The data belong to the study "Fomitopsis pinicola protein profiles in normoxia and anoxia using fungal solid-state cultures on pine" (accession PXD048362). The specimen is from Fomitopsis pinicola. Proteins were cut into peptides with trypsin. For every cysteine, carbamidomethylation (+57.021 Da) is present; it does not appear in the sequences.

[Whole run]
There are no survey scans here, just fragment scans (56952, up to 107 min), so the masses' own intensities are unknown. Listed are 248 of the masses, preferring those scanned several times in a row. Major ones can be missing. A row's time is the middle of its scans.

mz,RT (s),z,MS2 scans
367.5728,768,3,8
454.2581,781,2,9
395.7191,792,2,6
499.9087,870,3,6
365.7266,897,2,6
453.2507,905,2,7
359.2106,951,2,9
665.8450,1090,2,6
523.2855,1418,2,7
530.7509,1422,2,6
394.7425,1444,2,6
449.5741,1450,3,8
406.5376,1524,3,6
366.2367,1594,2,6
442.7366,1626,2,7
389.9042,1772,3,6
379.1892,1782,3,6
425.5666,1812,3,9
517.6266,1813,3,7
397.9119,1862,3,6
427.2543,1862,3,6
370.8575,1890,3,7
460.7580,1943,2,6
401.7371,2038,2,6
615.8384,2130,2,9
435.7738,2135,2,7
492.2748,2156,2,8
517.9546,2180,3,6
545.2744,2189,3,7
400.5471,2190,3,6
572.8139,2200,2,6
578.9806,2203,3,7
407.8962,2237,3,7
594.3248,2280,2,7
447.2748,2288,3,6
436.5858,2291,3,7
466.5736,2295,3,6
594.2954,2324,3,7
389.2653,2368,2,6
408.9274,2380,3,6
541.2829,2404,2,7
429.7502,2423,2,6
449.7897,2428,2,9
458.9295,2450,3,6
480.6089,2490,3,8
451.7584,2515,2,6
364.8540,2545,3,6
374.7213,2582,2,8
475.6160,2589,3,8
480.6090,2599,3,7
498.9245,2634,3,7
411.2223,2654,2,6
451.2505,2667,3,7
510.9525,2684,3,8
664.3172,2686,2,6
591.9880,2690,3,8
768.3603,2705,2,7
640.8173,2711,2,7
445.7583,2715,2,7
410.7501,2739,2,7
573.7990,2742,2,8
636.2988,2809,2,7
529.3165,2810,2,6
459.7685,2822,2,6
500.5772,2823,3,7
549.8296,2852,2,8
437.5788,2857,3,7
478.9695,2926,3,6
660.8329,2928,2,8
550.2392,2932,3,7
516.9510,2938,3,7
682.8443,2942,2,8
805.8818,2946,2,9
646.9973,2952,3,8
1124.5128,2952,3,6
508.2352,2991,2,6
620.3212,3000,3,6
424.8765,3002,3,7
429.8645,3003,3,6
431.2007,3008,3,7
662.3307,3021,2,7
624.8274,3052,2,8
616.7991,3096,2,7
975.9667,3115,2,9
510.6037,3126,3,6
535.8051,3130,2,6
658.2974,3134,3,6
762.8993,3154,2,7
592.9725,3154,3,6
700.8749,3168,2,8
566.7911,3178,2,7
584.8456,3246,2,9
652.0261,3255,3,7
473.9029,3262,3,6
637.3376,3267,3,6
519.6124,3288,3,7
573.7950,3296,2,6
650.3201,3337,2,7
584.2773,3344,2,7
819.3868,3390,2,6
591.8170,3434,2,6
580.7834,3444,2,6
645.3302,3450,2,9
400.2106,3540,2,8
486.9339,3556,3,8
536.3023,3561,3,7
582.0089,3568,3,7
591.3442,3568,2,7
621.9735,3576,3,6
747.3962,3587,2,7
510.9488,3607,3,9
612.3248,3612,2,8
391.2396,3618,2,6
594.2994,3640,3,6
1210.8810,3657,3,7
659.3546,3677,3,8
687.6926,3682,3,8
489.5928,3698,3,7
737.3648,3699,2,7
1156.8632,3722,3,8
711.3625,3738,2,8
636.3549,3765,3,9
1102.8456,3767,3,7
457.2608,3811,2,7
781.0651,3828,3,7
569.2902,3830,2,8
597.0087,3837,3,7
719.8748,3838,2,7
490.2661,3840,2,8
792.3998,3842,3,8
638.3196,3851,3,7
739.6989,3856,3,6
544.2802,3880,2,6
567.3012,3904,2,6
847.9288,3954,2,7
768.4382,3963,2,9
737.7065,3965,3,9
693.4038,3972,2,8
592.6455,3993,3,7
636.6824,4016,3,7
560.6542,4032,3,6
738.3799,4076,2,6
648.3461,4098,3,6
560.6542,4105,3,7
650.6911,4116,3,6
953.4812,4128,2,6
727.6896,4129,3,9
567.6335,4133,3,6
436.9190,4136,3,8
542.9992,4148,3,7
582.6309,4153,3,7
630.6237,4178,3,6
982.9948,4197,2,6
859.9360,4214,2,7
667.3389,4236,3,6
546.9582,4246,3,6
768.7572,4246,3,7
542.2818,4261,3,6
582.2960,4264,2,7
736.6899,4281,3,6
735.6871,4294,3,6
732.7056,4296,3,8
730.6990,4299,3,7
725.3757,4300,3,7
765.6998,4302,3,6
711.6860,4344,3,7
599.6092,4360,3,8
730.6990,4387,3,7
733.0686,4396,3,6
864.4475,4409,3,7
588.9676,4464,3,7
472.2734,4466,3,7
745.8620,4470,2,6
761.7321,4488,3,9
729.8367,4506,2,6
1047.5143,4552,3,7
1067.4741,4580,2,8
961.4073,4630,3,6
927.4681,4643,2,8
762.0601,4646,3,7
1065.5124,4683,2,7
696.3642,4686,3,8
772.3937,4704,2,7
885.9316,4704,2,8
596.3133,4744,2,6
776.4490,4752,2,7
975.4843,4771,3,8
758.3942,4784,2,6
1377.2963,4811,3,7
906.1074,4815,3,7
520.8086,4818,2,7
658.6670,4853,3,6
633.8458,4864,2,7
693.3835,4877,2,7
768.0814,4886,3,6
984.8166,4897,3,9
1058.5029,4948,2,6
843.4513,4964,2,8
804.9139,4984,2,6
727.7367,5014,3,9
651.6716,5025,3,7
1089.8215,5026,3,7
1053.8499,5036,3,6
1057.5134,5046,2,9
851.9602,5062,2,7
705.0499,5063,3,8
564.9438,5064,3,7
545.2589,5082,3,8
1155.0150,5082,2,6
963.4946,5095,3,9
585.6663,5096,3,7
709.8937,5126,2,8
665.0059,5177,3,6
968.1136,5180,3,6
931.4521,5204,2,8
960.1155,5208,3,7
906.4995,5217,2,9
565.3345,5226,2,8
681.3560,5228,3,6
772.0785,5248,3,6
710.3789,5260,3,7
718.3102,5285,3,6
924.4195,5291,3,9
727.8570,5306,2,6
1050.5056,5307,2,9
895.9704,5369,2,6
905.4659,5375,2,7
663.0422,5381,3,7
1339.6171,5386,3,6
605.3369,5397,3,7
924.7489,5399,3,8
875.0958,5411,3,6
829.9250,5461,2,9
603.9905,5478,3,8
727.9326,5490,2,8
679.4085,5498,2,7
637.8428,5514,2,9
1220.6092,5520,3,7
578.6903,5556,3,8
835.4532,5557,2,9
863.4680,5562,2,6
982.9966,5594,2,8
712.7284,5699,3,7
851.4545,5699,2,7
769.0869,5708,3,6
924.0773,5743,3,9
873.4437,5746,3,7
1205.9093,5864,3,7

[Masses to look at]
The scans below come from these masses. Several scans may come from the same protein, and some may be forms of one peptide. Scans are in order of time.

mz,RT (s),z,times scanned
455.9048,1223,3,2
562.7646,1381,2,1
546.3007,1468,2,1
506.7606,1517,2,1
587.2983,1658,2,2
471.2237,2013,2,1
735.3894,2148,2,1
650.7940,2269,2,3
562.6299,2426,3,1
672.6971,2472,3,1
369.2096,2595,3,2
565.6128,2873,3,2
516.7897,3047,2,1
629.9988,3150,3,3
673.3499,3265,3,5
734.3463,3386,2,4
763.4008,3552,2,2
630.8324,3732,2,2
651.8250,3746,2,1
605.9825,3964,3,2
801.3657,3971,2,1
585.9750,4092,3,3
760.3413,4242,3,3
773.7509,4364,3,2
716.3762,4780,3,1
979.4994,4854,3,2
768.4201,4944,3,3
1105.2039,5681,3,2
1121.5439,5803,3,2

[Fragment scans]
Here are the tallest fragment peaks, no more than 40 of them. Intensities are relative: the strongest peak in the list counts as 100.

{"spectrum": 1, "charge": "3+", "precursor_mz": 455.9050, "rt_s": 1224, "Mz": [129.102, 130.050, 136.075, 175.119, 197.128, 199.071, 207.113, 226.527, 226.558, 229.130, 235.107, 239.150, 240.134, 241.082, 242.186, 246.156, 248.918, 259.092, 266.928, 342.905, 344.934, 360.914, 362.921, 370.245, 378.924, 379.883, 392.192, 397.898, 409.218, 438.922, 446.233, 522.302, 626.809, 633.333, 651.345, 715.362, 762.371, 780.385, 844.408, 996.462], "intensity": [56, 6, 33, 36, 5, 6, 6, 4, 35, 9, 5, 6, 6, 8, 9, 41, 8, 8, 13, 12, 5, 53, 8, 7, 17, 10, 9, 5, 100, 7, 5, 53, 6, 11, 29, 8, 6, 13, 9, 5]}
Fragment assignments: Imm-Y = 136.075, y1 = 175.119, YA-CO internal = 207.113, y2-NH3 = 229.130, YA internal = 235.107, EE-H2O internal = 241.082, b2 = 242.186, y2 = 246.156, EE internal = 259.092, b3 = 370.245, y3-NH3 = 392.192, y3 = 409.218, y4 = 522.302, y10++ = 626.809, y5-H2O = 633.333, y5 = 651.345, b6 = 715.362, y6-H2O = 762.371, y6 = 780.385, b7 = 844.408, y8 = 996.462
Suggested sequence: LKQSEEELYAR
How sure: firm, 99%

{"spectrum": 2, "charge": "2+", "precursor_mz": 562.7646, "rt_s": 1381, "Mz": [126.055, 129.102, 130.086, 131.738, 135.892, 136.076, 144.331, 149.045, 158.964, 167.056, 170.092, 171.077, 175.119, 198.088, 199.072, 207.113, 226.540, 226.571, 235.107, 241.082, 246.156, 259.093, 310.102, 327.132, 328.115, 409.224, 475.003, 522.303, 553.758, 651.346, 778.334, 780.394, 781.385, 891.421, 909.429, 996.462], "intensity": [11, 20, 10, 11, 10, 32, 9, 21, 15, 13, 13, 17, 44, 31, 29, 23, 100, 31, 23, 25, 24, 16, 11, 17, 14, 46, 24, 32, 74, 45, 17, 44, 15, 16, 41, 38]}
Relative to scan 1, this peptide measures about 241.18 Da lighter. Shared peaks include scan 1's y1, y2, y4, y5, y6 and y8.
Fragment assignments: Imm-Y = 136.076, y1 = 175.119, b2-H2O = 198.088, b2-NH3 = 199.072, YA-CO internal = 207.113, YA internal = 235.107, EE-H2O internal = 241.082, y2 = 246.156, EE internal = 259.093, b3-H2O = 327.132, b3-NH3 = 328.115, y4 = 522.303, prec-H2O++ = 553.758, y5 = 651.346, y6 = 780.394, y7-H2O = 891.421, y7 = 909.429, y8 = 996.462
Suggested sequence: QSEEELYAR
How sure: firm, 99%

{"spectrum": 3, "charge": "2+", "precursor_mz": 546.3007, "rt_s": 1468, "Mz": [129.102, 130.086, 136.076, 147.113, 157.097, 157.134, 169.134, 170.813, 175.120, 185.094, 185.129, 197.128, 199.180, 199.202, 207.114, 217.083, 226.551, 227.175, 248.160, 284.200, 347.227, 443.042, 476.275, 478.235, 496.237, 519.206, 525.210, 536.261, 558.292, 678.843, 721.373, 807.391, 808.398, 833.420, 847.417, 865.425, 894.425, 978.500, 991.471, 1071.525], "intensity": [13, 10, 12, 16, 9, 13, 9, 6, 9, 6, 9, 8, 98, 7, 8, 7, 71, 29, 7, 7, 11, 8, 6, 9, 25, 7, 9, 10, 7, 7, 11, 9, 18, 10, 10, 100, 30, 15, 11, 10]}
Fragment assignments: y1-H2O = 129.102, y1-NH3 = 130.086, y1 = 147.113, a2 = 199.180, SE internal = 217.083, b2 = 227.175, y2 = 248.160, b3 = 284.200, y3 = 347.227, y4 = 476.275, y7 = 721.373, y8 = 808.398, y9-H2O = 847.417, y9 = 865.425, y10 = 978.500
Suggested sequence: LLGSSASEVTK
How sure: firm, 99%

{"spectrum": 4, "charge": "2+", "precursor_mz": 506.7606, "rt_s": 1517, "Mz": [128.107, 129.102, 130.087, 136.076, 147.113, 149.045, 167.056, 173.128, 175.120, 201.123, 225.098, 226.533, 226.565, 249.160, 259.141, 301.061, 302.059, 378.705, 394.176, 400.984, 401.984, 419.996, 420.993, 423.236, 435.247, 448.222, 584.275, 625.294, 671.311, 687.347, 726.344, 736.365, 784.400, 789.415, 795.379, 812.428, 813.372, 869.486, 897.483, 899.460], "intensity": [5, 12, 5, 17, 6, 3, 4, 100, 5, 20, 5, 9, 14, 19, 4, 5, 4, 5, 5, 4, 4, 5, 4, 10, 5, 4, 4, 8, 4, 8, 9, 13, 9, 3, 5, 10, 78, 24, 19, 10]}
Fragment assignments: y1-H2O = 129.102, y1-NH3 = 130.087, Imm-Y = 136.076, y1 = 147.113, a2 = 249.160, b2-H2O = 259.141, y3 = 394.176, y7 = 736.365
Suggested sequence: YIAGTLCSK
How sure: good, 90%
Probably mixed in: LSSNREPLP, 2+, precursor 506.77. Ions: b2 = 201.123, b6 = 687.347, b7 = 784.400, y7 = 812.428, b8 = 897.483, y8 = 899.460

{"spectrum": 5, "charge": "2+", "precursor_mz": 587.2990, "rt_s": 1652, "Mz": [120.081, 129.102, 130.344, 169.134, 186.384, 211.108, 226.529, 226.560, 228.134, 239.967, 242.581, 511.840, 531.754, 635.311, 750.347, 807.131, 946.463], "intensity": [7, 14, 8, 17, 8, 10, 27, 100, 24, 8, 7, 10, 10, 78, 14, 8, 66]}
Fragment assignments: b2-NH3 = 211.108, b2 = 228.134, y5 = 635.311, y6 = 750.347, y8 = 946.463
Suggested sequence: VQPVDPEYAR
How sure: good, 90%

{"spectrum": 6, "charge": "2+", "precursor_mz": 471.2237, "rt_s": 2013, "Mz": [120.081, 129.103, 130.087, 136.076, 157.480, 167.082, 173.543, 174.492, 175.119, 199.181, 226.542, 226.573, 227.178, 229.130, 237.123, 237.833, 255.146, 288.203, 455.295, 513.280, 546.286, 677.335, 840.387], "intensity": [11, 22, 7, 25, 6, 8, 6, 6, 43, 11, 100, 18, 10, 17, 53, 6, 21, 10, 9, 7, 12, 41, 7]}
Fragment assignments: Imm-Y = 136.076, y1 = 175.119, a2 = 237.123, y2 = 288.203, y4 = 546.286, y5 = 677.335, y6 = 840.387
Suggested sequence: TYMEELR
How sure: firm, 99%

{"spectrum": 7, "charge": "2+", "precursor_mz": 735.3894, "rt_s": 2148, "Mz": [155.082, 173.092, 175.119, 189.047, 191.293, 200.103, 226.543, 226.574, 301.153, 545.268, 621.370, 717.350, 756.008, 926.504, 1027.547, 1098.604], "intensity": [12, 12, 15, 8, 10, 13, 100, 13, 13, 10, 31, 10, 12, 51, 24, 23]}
Fragment assignments: b2-H2O = 155.082, b2 = 173.092, y1 = 175.119, TAQ internal = 301.153, y8 = 926.504, y9 = 1027.547
Suggested sequence: ATAQATPDQLAINR
How sure: good, 90%

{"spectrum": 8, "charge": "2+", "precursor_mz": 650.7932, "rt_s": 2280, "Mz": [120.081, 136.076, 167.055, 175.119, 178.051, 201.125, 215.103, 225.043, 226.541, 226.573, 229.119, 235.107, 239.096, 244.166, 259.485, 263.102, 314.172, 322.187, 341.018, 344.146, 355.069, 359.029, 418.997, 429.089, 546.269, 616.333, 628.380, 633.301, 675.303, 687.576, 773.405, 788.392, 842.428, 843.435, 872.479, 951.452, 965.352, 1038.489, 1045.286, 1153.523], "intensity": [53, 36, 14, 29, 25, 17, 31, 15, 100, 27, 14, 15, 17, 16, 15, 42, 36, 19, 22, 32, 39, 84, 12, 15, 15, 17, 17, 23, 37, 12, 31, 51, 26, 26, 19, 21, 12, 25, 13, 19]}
Fragment assignments: Imm-F = 120.081, Imm-Y = 136.076, y1 = 175.119, a2 = 235.107, b2 = 263.102, y4 = 546.269, y5 = 675.303, y6 = 788.392, y7 = 951.452, y8 = 1038.489, y9 = 1153.523
Suggested sequence: FDSYLEQENR
How sure: firm, 99%

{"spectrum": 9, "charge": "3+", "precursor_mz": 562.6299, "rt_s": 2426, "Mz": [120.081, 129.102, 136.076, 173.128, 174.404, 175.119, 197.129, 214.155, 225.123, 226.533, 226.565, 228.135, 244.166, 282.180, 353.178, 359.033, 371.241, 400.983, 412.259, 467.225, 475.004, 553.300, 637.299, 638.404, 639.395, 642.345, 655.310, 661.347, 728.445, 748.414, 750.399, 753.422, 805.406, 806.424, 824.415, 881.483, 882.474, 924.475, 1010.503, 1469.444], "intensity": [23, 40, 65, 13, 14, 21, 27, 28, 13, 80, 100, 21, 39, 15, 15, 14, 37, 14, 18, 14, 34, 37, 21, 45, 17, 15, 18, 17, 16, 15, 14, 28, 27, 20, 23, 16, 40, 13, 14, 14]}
Fragment assignments: y1-H2O = 129.102, Imm-Y = 136.076, a2 = 173.128, y2 = 244.166, y4 = 412.259, b4 = 467.225, b6-H2O = 637.299, y6 = 642.345, b6 = 655.310, y7 = 805.406, b8 = 881.483
Suggested sequence: SLEHSTILYETPAPK
How sure: good, 90%

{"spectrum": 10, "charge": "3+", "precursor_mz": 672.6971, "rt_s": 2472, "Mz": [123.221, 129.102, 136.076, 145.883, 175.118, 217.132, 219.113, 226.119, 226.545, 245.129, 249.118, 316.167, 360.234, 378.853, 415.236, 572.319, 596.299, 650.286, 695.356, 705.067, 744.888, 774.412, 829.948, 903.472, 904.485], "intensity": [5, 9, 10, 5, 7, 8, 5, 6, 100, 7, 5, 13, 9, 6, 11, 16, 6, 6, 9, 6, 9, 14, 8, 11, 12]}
Fragment assignments: y1-H2O = 129.102, PFA internal = 316.167, y3 = 360.234, PFAV internal = 415.236, y5 = 572.319, y13++ = 695.356, y14++ = 744.888, y7 = 774.412, y16++ = 829.948, y17++ = 903.472
Suggested sequence: IPFAVVGSDKEVTTPDGRK
How sure: good, 90%

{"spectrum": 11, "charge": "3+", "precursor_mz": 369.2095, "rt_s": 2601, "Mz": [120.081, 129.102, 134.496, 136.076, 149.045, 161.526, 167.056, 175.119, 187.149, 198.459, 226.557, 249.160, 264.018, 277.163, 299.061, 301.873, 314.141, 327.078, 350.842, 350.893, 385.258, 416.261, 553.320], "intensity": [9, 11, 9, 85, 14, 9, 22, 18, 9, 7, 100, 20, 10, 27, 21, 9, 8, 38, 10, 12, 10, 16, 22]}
Fragment assignments: nothing assigned
Suggested sequence: unknown

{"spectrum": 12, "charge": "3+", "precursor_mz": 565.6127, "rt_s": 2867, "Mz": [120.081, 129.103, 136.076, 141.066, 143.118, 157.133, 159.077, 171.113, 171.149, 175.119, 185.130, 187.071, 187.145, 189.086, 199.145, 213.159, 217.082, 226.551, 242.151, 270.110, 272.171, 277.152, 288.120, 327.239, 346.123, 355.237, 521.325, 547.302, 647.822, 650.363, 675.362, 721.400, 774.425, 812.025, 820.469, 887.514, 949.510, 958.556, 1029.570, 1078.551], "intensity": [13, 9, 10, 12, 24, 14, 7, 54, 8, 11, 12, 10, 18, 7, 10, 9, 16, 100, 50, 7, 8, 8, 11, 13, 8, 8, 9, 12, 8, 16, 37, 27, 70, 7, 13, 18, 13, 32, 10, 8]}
Fragment assignments: Imm-F = 120.081, a2 = 159.077, y1 = 175.119, b2 = 187.071, b3-H2O = 270.110, b3 = 288.120, TDE internal = 346.123, y4 = 521.325, y11++ = 647.822, y5 = 650.363, y6 = 721.400, y7 = 820.469, y8 = 949.510, y9 = 1078.551
Suggested sequence: ADTLTDEEVAEFKAR
How sure: firm, 99%
Probably mixed in: VAAIVQQFPR, 2+, precursor 564.83. Ions: b2 = 171.113, b3 = 242.151, y2 = 272.171, b4 = 355.237, y4 = 547.302, y5 = 675.362, y6 = 774.425, y7 = 887.514

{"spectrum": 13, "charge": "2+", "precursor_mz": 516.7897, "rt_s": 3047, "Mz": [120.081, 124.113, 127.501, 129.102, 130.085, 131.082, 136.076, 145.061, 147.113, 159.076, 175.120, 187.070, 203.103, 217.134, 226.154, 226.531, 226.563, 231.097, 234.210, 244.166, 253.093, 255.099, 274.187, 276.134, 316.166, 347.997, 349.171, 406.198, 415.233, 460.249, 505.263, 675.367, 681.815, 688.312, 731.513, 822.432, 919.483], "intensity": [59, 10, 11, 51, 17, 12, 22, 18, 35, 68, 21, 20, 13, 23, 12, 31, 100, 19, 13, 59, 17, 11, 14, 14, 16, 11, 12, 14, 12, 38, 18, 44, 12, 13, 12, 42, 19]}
Fragment assignments: Imm-F = 120.081, y1-H2O = 129.102, y1-NH3 = 130.085, y1 = 147.113, PFA internal = 316.166, y3 = 349.171, y4 = 406.198, PFAV internal = 415.233, y9++ = 460.249, y5 = 505.263, y7 = 675.367, y8 = 822.432, y9 = 919.483
Suggested sequence: IPFAVVGSDK
How sure: firm, 99%

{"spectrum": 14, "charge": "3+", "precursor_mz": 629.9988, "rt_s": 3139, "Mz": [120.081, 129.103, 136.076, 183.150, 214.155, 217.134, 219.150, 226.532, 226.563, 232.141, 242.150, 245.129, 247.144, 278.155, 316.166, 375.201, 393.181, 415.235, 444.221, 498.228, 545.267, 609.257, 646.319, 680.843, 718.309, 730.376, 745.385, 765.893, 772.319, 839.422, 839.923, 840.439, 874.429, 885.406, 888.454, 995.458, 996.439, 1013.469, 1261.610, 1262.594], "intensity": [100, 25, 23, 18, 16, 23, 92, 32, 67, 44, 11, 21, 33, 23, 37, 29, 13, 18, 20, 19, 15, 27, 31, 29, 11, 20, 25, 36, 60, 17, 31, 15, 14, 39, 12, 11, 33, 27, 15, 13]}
Compared with scan 10, this peptide measures about 128.09 Da lighter. Shifted by that mass, divided by the ion's charge: that scan's y3 to 232.141 (y2 here), y5 to 444.221 (y4 here), y7 to 646.319 (y6 here), y14++ to 680.843 (y13++ here), y16++ to 765.893 (y15++ here).
Fragment assignments: Imm-F = 120.081, a2 = 183.150, y2 = 232.141, PFA internal = 316.166, PFAV internal = 415.235, y4 = 444.221, y5 = 545.267, y6 = 646.319, y13++ = 680.843, y14++ = 730.376, y7 = 745.385, y15++ = 765.893, y16++ = 839.422, y16++ M+1 = 839.923, y8 = 874.429, y12 = 1261.610
Suggested sequence: IPFAVVGSDKEVTTPDGR
How sure: firm, 99%

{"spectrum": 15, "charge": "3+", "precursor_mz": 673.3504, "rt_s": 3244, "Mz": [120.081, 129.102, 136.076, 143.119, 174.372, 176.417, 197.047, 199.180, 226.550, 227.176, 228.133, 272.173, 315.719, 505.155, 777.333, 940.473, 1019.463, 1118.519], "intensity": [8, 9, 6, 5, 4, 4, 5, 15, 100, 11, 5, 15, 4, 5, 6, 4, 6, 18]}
Fragment assignments: nothing assigned
Suggested sequence: no confident match

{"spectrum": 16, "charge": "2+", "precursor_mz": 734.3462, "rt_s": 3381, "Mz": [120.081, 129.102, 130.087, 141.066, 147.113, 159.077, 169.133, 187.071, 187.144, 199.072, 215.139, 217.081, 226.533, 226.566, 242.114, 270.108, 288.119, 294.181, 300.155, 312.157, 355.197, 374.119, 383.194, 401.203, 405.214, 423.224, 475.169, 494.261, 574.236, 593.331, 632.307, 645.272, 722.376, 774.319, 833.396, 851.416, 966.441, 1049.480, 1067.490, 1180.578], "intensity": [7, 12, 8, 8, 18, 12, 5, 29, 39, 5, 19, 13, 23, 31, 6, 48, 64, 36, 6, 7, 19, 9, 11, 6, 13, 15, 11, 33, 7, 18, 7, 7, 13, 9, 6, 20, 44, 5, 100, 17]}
Against scan 12, this peptide measures about 227.14 Da lighter. Recurring here: scan 12's b2 and b3. Shifted by that mass: scan 12's y4 to 294.181 (y2 here), y5 to 423.224 (y3 here), y6 to 494.261 (y4 here), y7 to 593.331 (y5 here), y8 to 722.376 (y6 here).
Fragment assignments: Imm-F = 120.081, y1-H2O = 129.102, y1-NH3 = 130.087, y1 = 147.113, a2 = 159.077, b2 = 187.071, TL-CO internal = 187.144, DT-H2O internal = 199.072, TL internal = 215.139, DT internal = 217.081, b3-H2O = 270.108, b3 = 288.119, y2 = 294.181, EVA internal = 300.155, DEE internal = 374.119, b4-H2O = 383.194, b4 = 401.203, y3-H2O = 405.214, y3 = 423.224, TDEE internal = 475.169, y4 = 494.261, y5 = 593.331, y11-H2O++ = 632.307, y6 = 722.376, y7 = 851.416, y8 = 966.441, y9-H2O = 1049.480, y9 = 1067.490, y10 = 1180.578
Suggested sequence: ADTLTDEEVAEFK
How sure: firm, 99%

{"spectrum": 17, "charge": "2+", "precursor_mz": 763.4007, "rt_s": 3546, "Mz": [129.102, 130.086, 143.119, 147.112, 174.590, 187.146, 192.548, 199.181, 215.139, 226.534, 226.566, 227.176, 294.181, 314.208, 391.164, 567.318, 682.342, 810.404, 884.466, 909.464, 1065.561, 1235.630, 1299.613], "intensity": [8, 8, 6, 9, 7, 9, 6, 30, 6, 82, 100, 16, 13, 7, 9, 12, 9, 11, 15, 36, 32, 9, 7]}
Fragment assignments: y1-H2O = 129.102, y1-NH3 = 130.086, y1 = 147.112, a2 = 199.181, b2 = 227.176, y2 = 294.181, b3 = 314.208, SM[+15.9949]GV internal = 391.164, y5 = 567.318, y6 = 682.342, y7 = 810.404, y8 = 909.464, y10 = 1065.561, y12-CH4SO = 1235.630, y12 = 1299.613
Suggested sequence: LLSM[+15.9949]GVVQDSSVFK
How sure: firm, 99%

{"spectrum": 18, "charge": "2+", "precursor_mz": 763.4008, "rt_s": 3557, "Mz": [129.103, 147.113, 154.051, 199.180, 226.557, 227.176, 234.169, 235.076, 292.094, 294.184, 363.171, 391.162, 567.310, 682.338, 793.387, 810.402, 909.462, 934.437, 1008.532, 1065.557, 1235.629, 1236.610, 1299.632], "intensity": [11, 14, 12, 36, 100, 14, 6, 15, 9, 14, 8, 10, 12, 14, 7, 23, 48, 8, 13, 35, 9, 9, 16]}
Same precursor as scan 17 and at about the same time. Recurring here: scan 17's y1, y2, y5, y6, y7, y8, y10 and y12.
Fragment assignments: y1-H2O = 129.103, y1 = 147.113, a2 = 199.180, b2 = 227.176, SM[+15.9949] internal = 235.076, SM[+15.9949]G internal = 292.094, y2 = 294.184, SM[+15.9949]GV internal = 391.162, y5 = 567.310, y6 = 682.338, y7-NH3 = 793.387, y7 = 810.402, y8 = 909.462, y9 = 1008.532, y10 = 1065.557, y12-CH4SO = 1235.629, y12 = 1299.632
Suggested sequence: LLSM[+15.9949]GVVQDSSVFK
How sure: firm, 99%

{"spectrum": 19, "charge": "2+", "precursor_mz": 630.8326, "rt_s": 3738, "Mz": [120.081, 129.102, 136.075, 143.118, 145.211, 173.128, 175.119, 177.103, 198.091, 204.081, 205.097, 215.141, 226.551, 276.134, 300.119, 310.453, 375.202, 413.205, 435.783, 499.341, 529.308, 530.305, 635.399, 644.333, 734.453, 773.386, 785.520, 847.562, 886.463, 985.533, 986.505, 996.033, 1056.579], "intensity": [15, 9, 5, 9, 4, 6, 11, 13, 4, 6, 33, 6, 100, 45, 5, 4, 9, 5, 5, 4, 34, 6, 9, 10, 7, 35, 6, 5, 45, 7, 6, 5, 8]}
Fragment assignments: Imm-F = 120.081, y1 = 175.119, a2 = 177.103, b2 = 205.097, b3 = 276.134, b4 = 375.202, y5 = 529.308, y6 = 644.333, y7 = 773.386, y8 = 886.463, y9 = 985.533, y10 = 1056.579
Suggested sequence: GFAVIEDGPSLR
How sure: firm, 99%

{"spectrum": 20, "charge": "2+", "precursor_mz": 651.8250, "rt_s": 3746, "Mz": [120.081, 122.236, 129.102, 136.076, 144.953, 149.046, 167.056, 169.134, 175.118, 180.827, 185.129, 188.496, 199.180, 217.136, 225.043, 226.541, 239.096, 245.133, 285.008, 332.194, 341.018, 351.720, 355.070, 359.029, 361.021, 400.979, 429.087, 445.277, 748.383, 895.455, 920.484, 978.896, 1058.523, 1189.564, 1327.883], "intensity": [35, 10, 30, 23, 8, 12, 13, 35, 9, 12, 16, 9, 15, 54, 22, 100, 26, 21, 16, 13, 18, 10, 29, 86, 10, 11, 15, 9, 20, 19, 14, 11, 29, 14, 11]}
Fragment assignments: Imm-F = 120.081, y1-H2O = 129.102, Imm-Y = 136.076, a2 = 217.136, b2 = 245.133, y3 = 332.194, y4 = 445.277, y7 = 748.383, y8 = 895.455, y9 = 1058.523, y10 = 1189.564
Suggested sequence: IMYFTDSLANK
How sure: firm, 99%

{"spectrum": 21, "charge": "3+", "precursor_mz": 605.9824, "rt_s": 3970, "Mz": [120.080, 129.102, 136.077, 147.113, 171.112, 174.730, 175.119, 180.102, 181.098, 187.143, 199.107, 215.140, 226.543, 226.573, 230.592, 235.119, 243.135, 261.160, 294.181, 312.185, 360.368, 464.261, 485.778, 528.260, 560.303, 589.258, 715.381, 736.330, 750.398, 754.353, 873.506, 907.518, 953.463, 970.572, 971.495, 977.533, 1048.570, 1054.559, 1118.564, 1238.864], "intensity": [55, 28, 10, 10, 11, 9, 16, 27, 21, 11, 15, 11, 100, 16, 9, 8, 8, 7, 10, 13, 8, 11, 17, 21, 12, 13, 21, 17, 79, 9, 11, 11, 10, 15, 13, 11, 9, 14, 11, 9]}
Fragment assignments: Imm-F = 120.080, y1 = 175.119, y2 = 312.185, y6 = 750.398, b9 = 953.463, y8 = 977.533, y9 = 1048.570
Suggested sequence: LM[+15.9949]GFVGFANLPNQVHR
How sure: good, 90%

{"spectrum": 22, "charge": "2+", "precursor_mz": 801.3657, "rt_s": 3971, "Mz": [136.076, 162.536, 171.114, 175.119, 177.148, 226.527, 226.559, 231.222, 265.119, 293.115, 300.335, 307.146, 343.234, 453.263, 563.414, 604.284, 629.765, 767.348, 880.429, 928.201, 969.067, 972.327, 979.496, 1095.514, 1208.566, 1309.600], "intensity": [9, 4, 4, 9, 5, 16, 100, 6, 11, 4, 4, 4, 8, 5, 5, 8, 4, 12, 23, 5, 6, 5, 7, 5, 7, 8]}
Fragment assignments: Imm-Y = 136.076, y1 = 175.119, a2 = 265.119, b2 = 293.115, y4 = 604.284, y5 = 767.348, y6 = 880.429, y7 = 979.496, y9 = 1208.566, y10 = 1309.600
Suggested sequence: EYTNDVLYENWR
How sure: firm, 99%

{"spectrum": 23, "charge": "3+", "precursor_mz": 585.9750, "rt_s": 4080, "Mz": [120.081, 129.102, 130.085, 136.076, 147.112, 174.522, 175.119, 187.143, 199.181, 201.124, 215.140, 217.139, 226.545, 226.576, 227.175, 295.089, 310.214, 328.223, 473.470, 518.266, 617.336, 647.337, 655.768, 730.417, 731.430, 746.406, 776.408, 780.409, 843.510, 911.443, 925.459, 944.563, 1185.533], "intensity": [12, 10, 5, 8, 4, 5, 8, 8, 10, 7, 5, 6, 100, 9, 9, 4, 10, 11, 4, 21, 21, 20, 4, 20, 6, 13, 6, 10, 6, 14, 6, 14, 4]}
Fragment assignments: Imm-F = 120.081, y1-H2O = 129.102, y1-NH3 = 130.085, y1 = 147.112, y7 = 647.337, y8 = 746.406, b7 = 780.409, b8 = 911.443
Suggested sequence: KGFQFTAMVVGESGLGK
How sure: good, 90%
Probably mixed in: LLTLLVGATNR, 2+, precursor 585.86. Ions: y1 = 175.119, b2 = 227.175, b3 = 328.223, y5 = 518.266, y6 = 617.336, y7 = 730.417, y8 = 843.510

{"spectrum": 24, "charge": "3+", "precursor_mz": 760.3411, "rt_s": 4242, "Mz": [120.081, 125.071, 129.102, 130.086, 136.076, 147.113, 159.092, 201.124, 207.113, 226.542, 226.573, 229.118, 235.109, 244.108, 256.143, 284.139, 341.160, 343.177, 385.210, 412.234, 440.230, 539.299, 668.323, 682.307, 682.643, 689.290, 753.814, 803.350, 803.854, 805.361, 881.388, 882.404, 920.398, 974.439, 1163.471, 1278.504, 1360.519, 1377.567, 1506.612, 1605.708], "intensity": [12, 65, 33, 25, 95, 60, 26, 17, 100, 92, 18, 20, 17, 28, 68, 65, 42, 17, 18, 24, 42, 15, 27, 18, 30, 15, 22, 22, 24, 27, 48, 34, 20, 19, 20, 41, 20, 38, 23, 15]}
Fragment assignments: Imm-F = 120.081, y1-H2O = 129.102, y1-NH3 = 130.086, Imm-Y = 136.076, y1 = 147.113, Imm-W = 159.092, VE-CO internal = 201.124, a2 = 207.113, VE internal = 229.118, b2 = 235.109, WG internal = 244.108, PW-CO internal = 256.143, PW internal = 284.139, PWG internal = 341.160, WGV internal = 343.177, GVVE internal = 385.210, PWGV internal = 440.230, PWGVV internal = 539.299, y17+++ = 682.307, y17+++ M+1 = 682.643, y11++ = 689.290, y12++ = 753.814, y13++ = 803.350, y13++ M+1 = 803.854, y6 = 805.361, y15++ = 881.388, y7 = 920.398, y16++ = 974.439, y9 = 1163.471, y10 = 1278.504, y11 = 1377.567, y12 = 1506.612, y13 = 1605.708
Suggested sequence: AYPWGVVEVDNEDHCDFVK
How sure: firm, 99%

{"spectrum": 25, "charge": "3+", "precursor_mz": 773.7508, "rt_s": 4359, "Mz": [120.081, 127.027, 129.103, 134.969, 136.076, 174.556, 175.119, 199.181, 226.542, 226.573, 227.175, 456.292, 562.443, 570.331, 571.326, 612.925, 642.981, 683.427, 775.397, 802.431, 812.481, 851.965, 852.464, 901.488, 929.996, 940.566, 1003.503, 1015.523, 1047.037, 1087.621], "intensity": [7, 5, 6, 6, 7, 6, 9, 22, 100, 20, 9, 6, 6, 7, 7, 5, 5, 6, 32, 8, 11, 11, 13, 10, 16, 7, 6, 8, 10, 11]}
Against scan 18, this peptide measures about 793.44 Da heavier. Shared peaks include scan 18's b2. Moved by the same mass: scan 18's y1 to 940.566 (y8 here), y2 to 1087.621 (y9 here).
Fragment assignments: Imm-F = 120.081, y1 = 175.119, a2 = 199.181, b2 = 227.175, y4 = 456.292, y5 = 570.331, y6 = 683.427, y14++ = 802.431, y15++ = 851.965, y15++ M+1 = 852.464, y16++ = 901.488, y17++ = 929.996, y8 = 940.566, y18++ = 1003.503, y19++ = 1047.037, y9 = 1087.621
Suggested sequence: LLSM[+15.9949]GVVQDSSVFKEINPAIR
How sure: firm, 99%

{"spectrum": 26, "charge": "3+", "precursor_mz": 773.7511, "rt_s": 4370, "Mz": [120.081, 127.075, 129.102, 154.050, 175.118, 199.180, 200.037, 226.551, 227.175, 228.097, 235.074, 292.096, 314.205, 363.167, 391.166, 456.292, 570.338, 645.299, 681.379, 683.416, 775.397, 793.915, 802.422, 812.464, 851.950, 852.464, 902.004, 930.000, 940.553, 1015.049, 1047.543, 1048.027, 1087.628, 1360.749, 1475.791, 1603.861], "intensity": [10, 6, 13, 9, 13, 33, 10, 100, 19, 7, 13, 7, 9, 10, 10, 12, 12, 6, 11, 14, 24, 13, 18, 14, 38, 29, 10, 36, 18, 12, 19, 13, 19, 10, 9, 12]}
The same precursor as scan 25 and at about the same time. Recurring here: scan 25's y4, y5, y6, y8, y9, y14++, y15++ and y17++.
Fragment assignments: Imm-F = 120.081, y1 = 175.118, a2 = 199.180, b2 = 227.175, SM[+15.9949] internal = 235.074, SM[+15.9949]G internal = 292.096, b3 = 314.205, SM[+15.9949]GV internal = 391.166, y4 = 456.292, y5 = 570.338, y6 = 683.416, y14-NH3++ = 793.915, y14++ = 802.422, y7 = 812.464, y15++ = 851.950, y17++ = 930.000, y8 = 940.553, y9 = 1087.628, y12 = 1360.749, y13 = 1475.791, y14 = 1603.861
Suggested sequence: LLSM[+15.9949]GVVQDSSVFKEINPAIR
How sure: firm, 99%

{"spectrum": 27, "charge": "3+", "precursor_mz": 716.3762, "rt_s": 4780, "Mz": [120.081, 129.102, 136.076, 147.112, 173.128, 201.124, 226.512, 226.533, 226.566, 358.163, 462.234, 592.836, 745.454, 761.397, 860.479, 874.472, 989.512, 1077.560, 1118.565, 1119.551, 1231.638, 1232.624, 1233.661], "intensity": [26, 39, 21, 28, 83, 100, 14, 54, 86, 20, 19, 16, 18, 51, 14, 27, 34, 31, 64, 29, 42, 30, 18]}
Fragment assignments: nothing assigned
Suggested sequence: unassigned
Several fragments fit a peptide of similar m/z: TVIEDIWISEAR, 2+, precursor 716.38. Ions: b2 = 201.124, y4 = 462.234, y6 = 761.397, y7 = 874.472, y8 = 989.512, y10 = 1231.638

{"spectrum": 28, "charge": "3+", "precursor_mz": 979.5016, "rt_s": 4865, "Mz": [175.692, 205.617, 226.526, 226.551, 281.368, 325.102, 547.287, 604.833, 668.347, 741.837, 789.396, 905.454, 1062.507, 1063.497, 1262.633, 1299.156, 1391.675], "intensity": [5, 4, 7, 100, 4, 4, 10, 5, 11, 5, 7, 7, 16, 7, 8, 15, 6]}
Fragment assignments: y5 = 547.287, y7 = 789.396, y10 = 1062.507, b12 = 1262.633, y25++ = 1299.156, y13 = 1391.675
Suggested sequence: EPLPPSAERPSTVAIESISADIEESGVR
How sure: tentative, 60%

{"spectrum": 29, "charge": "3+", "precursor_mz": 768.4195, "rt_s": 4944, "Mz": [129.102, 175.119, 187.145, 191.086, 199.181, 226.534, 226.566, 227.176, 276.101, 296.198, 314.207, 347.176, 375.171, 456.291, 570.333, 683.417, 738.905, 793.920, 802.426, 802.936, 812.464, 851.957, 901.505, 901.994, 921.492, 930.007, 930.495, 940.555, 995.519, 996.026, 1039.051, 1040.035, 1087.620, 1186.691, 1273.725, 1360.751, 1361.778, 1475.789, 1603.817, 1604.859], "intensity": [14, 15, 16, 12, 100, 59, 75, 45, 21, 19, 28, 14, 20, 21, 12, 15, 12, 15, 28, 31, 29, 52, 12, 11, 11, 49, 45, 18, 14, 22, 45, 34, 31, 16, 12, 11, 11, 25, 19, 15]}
Compared with scan 25, the neutral mass is about 15.99 Da lighter. Recurring here: scan 25's y5, y6, y8, y9, y14++, y15++, y16++ and y17++. Moved by the same mass, divided by the ion's charge: scan 25's y18++ to 995.519, y19++ to 1039.051.
Fragment assignments: y1 = 175.119, a2 = 199.181, b2 = 227.176, SMG internal = 276.101, b3-H2O = 296.198, b3 = 314.207, SMGV internal = 375.171, y4 = 456.291, y5 = 570.333, y6 = 683.417, y14-NH3++ = 793.920, y14++ = 802.426, y7 = 812.464, y15++ = 851.957, y16++ = 901.505, y17-NH3++ = 921.492, y17++ = 930.007, y8 = 940.555, y18++ = 995.519, y18++ M+1 = 996.026, y19++ = 1039.051, y9 = 1087.620, y10 = 1186.691, y11 = 1273.725, y12 = 1360.751, y13 = 1475.789, y14 = 1603.817
Suggested sequence: LLSMGVVQDSSVFKEINPAIR
How sure: firm, 99%

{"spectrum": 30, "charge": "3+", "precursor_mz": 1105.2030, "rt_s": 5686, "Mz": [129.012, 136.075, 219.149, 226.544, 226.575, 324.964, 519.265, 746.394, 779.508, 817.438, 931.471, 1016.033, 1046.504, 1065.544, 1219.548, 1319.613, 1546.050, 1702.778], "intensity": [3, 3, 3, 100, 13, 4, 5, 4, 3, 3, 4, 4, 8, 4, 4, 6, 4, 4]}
Fragment assignments: Imm-Y = 136.075, a2 = 219.149, y4 = 519.265, y7 = 746.394, y8 = 817.438, y9 = 931.471, y10 = 1046.504, y12 = 1319.613
Suggested sequence: VFVDPLSHGLPEGTYPDGLCIDNAGGIWSAR
How sure: tentative, 60%

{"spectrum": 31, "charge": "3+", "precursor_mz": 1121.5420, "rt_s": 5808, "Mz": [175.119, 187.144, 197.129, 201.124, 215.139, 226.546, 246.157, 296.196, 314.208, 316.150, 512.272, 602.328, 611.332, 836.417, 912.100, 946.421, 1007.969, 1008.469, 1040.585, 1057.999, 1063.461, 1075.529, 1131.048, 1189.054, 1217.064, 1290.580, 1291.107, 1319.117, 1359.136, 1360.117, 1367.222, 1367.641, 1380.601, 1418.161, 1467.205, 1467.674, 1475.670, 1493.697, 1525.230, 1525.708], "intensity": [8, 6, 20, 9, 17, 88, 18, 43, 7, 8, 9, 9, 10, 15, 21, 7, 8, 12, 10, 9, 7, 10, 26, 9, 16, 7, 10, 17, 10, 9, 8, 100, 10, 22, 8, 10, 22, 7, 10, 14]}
Fragment assignments: y1 = 175.119, a2 = 187.144, b2-H2O = 197.129, TV internal = 201.124, b2 = 215.139, y2 = 246.157, b3-H2O = 296.196, b3 = 314.208, VDT internal = 316.150, y9-NH3++ = 512.272, y5 = 602.328, b6-H2O = 611.332, y13++ = 836.417, y16++ = 1007.969, y16++ M+1 = 1008.469, y9 = 1040.585, y18++ = 1131.048, y20++ = 1217.064, y21++ = 1290.580, y22++ = 1319.117, y23-NH3++ = 1359.136, y23++ = 1367.641, y24++ = 1418.161, y25++ = 1475.670, y26++ = 1525.230
Suggested sequence: LTVVDTPGFGDFVNNDECWRPIVENIEAR
How sure: firm, 99%

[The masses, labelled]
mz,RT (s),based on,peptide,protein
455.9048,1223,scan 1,LKQSEEELYAR,Septin-type G domain-containing protein (S8FS06)
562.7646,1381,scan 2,QSEEELYAR,Septin-type G domain-containing protein (S8FS06)
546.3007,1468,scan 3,LLGSSASEVTK,Uncharacterized protein (S8DJP9)
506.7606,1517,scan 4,YIAGTLCSK,SMP-30/Gluconolactonase/LRE-like region domain-containing protein (S8EFR9)
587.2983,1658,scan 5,VQPVDPEYAR,Uncharacterized protein (S8DJP9)
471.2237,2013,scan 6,TYMEELR,Septin-type G domain-containing protein (S8FS06)
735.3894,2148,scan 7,ATAQATPDQLAINR,Signal recognition particle receptor subunit beta (S8DKM3)
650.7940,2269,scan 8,FDSYLEQENR,Septin-type G domain-containing protein (S8FS06)
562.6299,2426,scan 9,SLEHSTILYETPAPK,WD40 repeat-like protein (S8EL72)
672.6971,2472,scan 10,IPFAVVGSDKEVTTPDGRK,Septin-type G domain-containing protein (S8FS06)
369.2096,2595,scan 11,not assigned,-
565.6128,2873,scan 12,ADTLTDEEVAEFKAR,Septin-type G domain-containing protein (S8FS06)
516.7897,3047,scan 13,IPFAVVGSDK,Septin-type G domain-containing protein (S8FS06)
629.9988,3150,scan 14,IPFAVVGSDKEVTTPDGR,Septin-type G domain-containing protein (S8FS06)
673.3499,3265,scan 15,not assigned,-
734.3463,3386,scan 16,ADTLTDEEVAEFK,Septin-type G domain-containing protein (S8FS06)
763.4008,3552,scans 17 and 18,LLSM[+15.9949]GVVQDSSVFK,Septin-type G domain-containing protein (S8FS06)
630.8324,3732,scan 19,GFAVIEDGPSLR,SMP-30/Gluconolactonase/LRE-like region domain-containing protein (S8EFR9)
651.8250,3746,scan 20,IMYFTDSLANK,SMP-30/Gluconolactonase/LRE-like region domain-containing protein (S8EFR9)
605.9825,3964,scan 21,LM[+15.9949]GFVGFANLPNQVHR,Septin-type G domain-containing protein (S8FS06)
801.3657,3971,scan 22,EYTNDVLYENWR,Septin-type G domain-containing protein (S8FS06)
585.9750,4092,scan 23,KGFQFTAMVVGESGLGK,Septin-type G domain-containing protein (S8FS06)
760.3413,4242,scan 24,AYPWGVVEVDNEDHCDFVK,Septin-type G domain-containing protein (S8FS06)
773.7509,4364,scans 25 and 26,LLSM[+15.9949]GVVQDSSVFKEINPAIR,Septin-type G domain-containing protein (S8FS06)
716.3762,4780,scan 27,not assigned,-
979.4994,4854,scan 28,EPLPPSAERPSTVAIESISADIEESGVR (uncertain),"Septin-type G domain-containing protein (S8FS06), if the peptide is right"
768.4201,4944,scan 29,LLSMGVVQDSSVFKEINPAIR,Septin-type G domain-containing protein (S8FS06)
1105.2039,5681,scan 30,VFVDPLSHGLPEGTYPDGLCIDNAGGIWSAR (uncertain),"SMP-30/Gluconolactonase/LRE-like region domain-containing protein (S8EFR9), if the peptide is right"
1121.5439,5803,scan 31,LTVVDTPGFGDFVNNDECWRPIVENIEAR,Septin-type G domain-containing protein (S8FS06)

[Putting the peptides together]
- Scans 1, 2, 6, 8, 10, 12, 13, 14, 16, 17, 18, 21, 22, 23, 24, 25, 26, 29 and 31: 16 peptides of Septin-type G domain-containing protein (FOMPIDRAFT_1022136, S8FS06, Fomitopsis schrenkii). These scans cover residues 46-61, 66-82, 129-167, 216-230, 266-284, 289-307, 315-333, 337-357 and 391-401 of its 448 residues. Scan 28 may belong here too.
- Scans 3 and 5: 2 peptides of Uncharacterized protein (FOMPIDRAFT_1026639, S8DJP9, Fomitopsis schrenkii). These scans cover residues 247-267 of its 302 residues.
- Scans 4, 19 and 20: 3 peptides of SMP-30/Gluconolactonase/LRE-like region domain-containing protein (FOMPIDRAFT_50998, S8EFR9, Fomitopsis schrenkii). These scans cover residues 89-100, 127-135 and 173-183 of its 315 residues. Scan 30 may belong here too.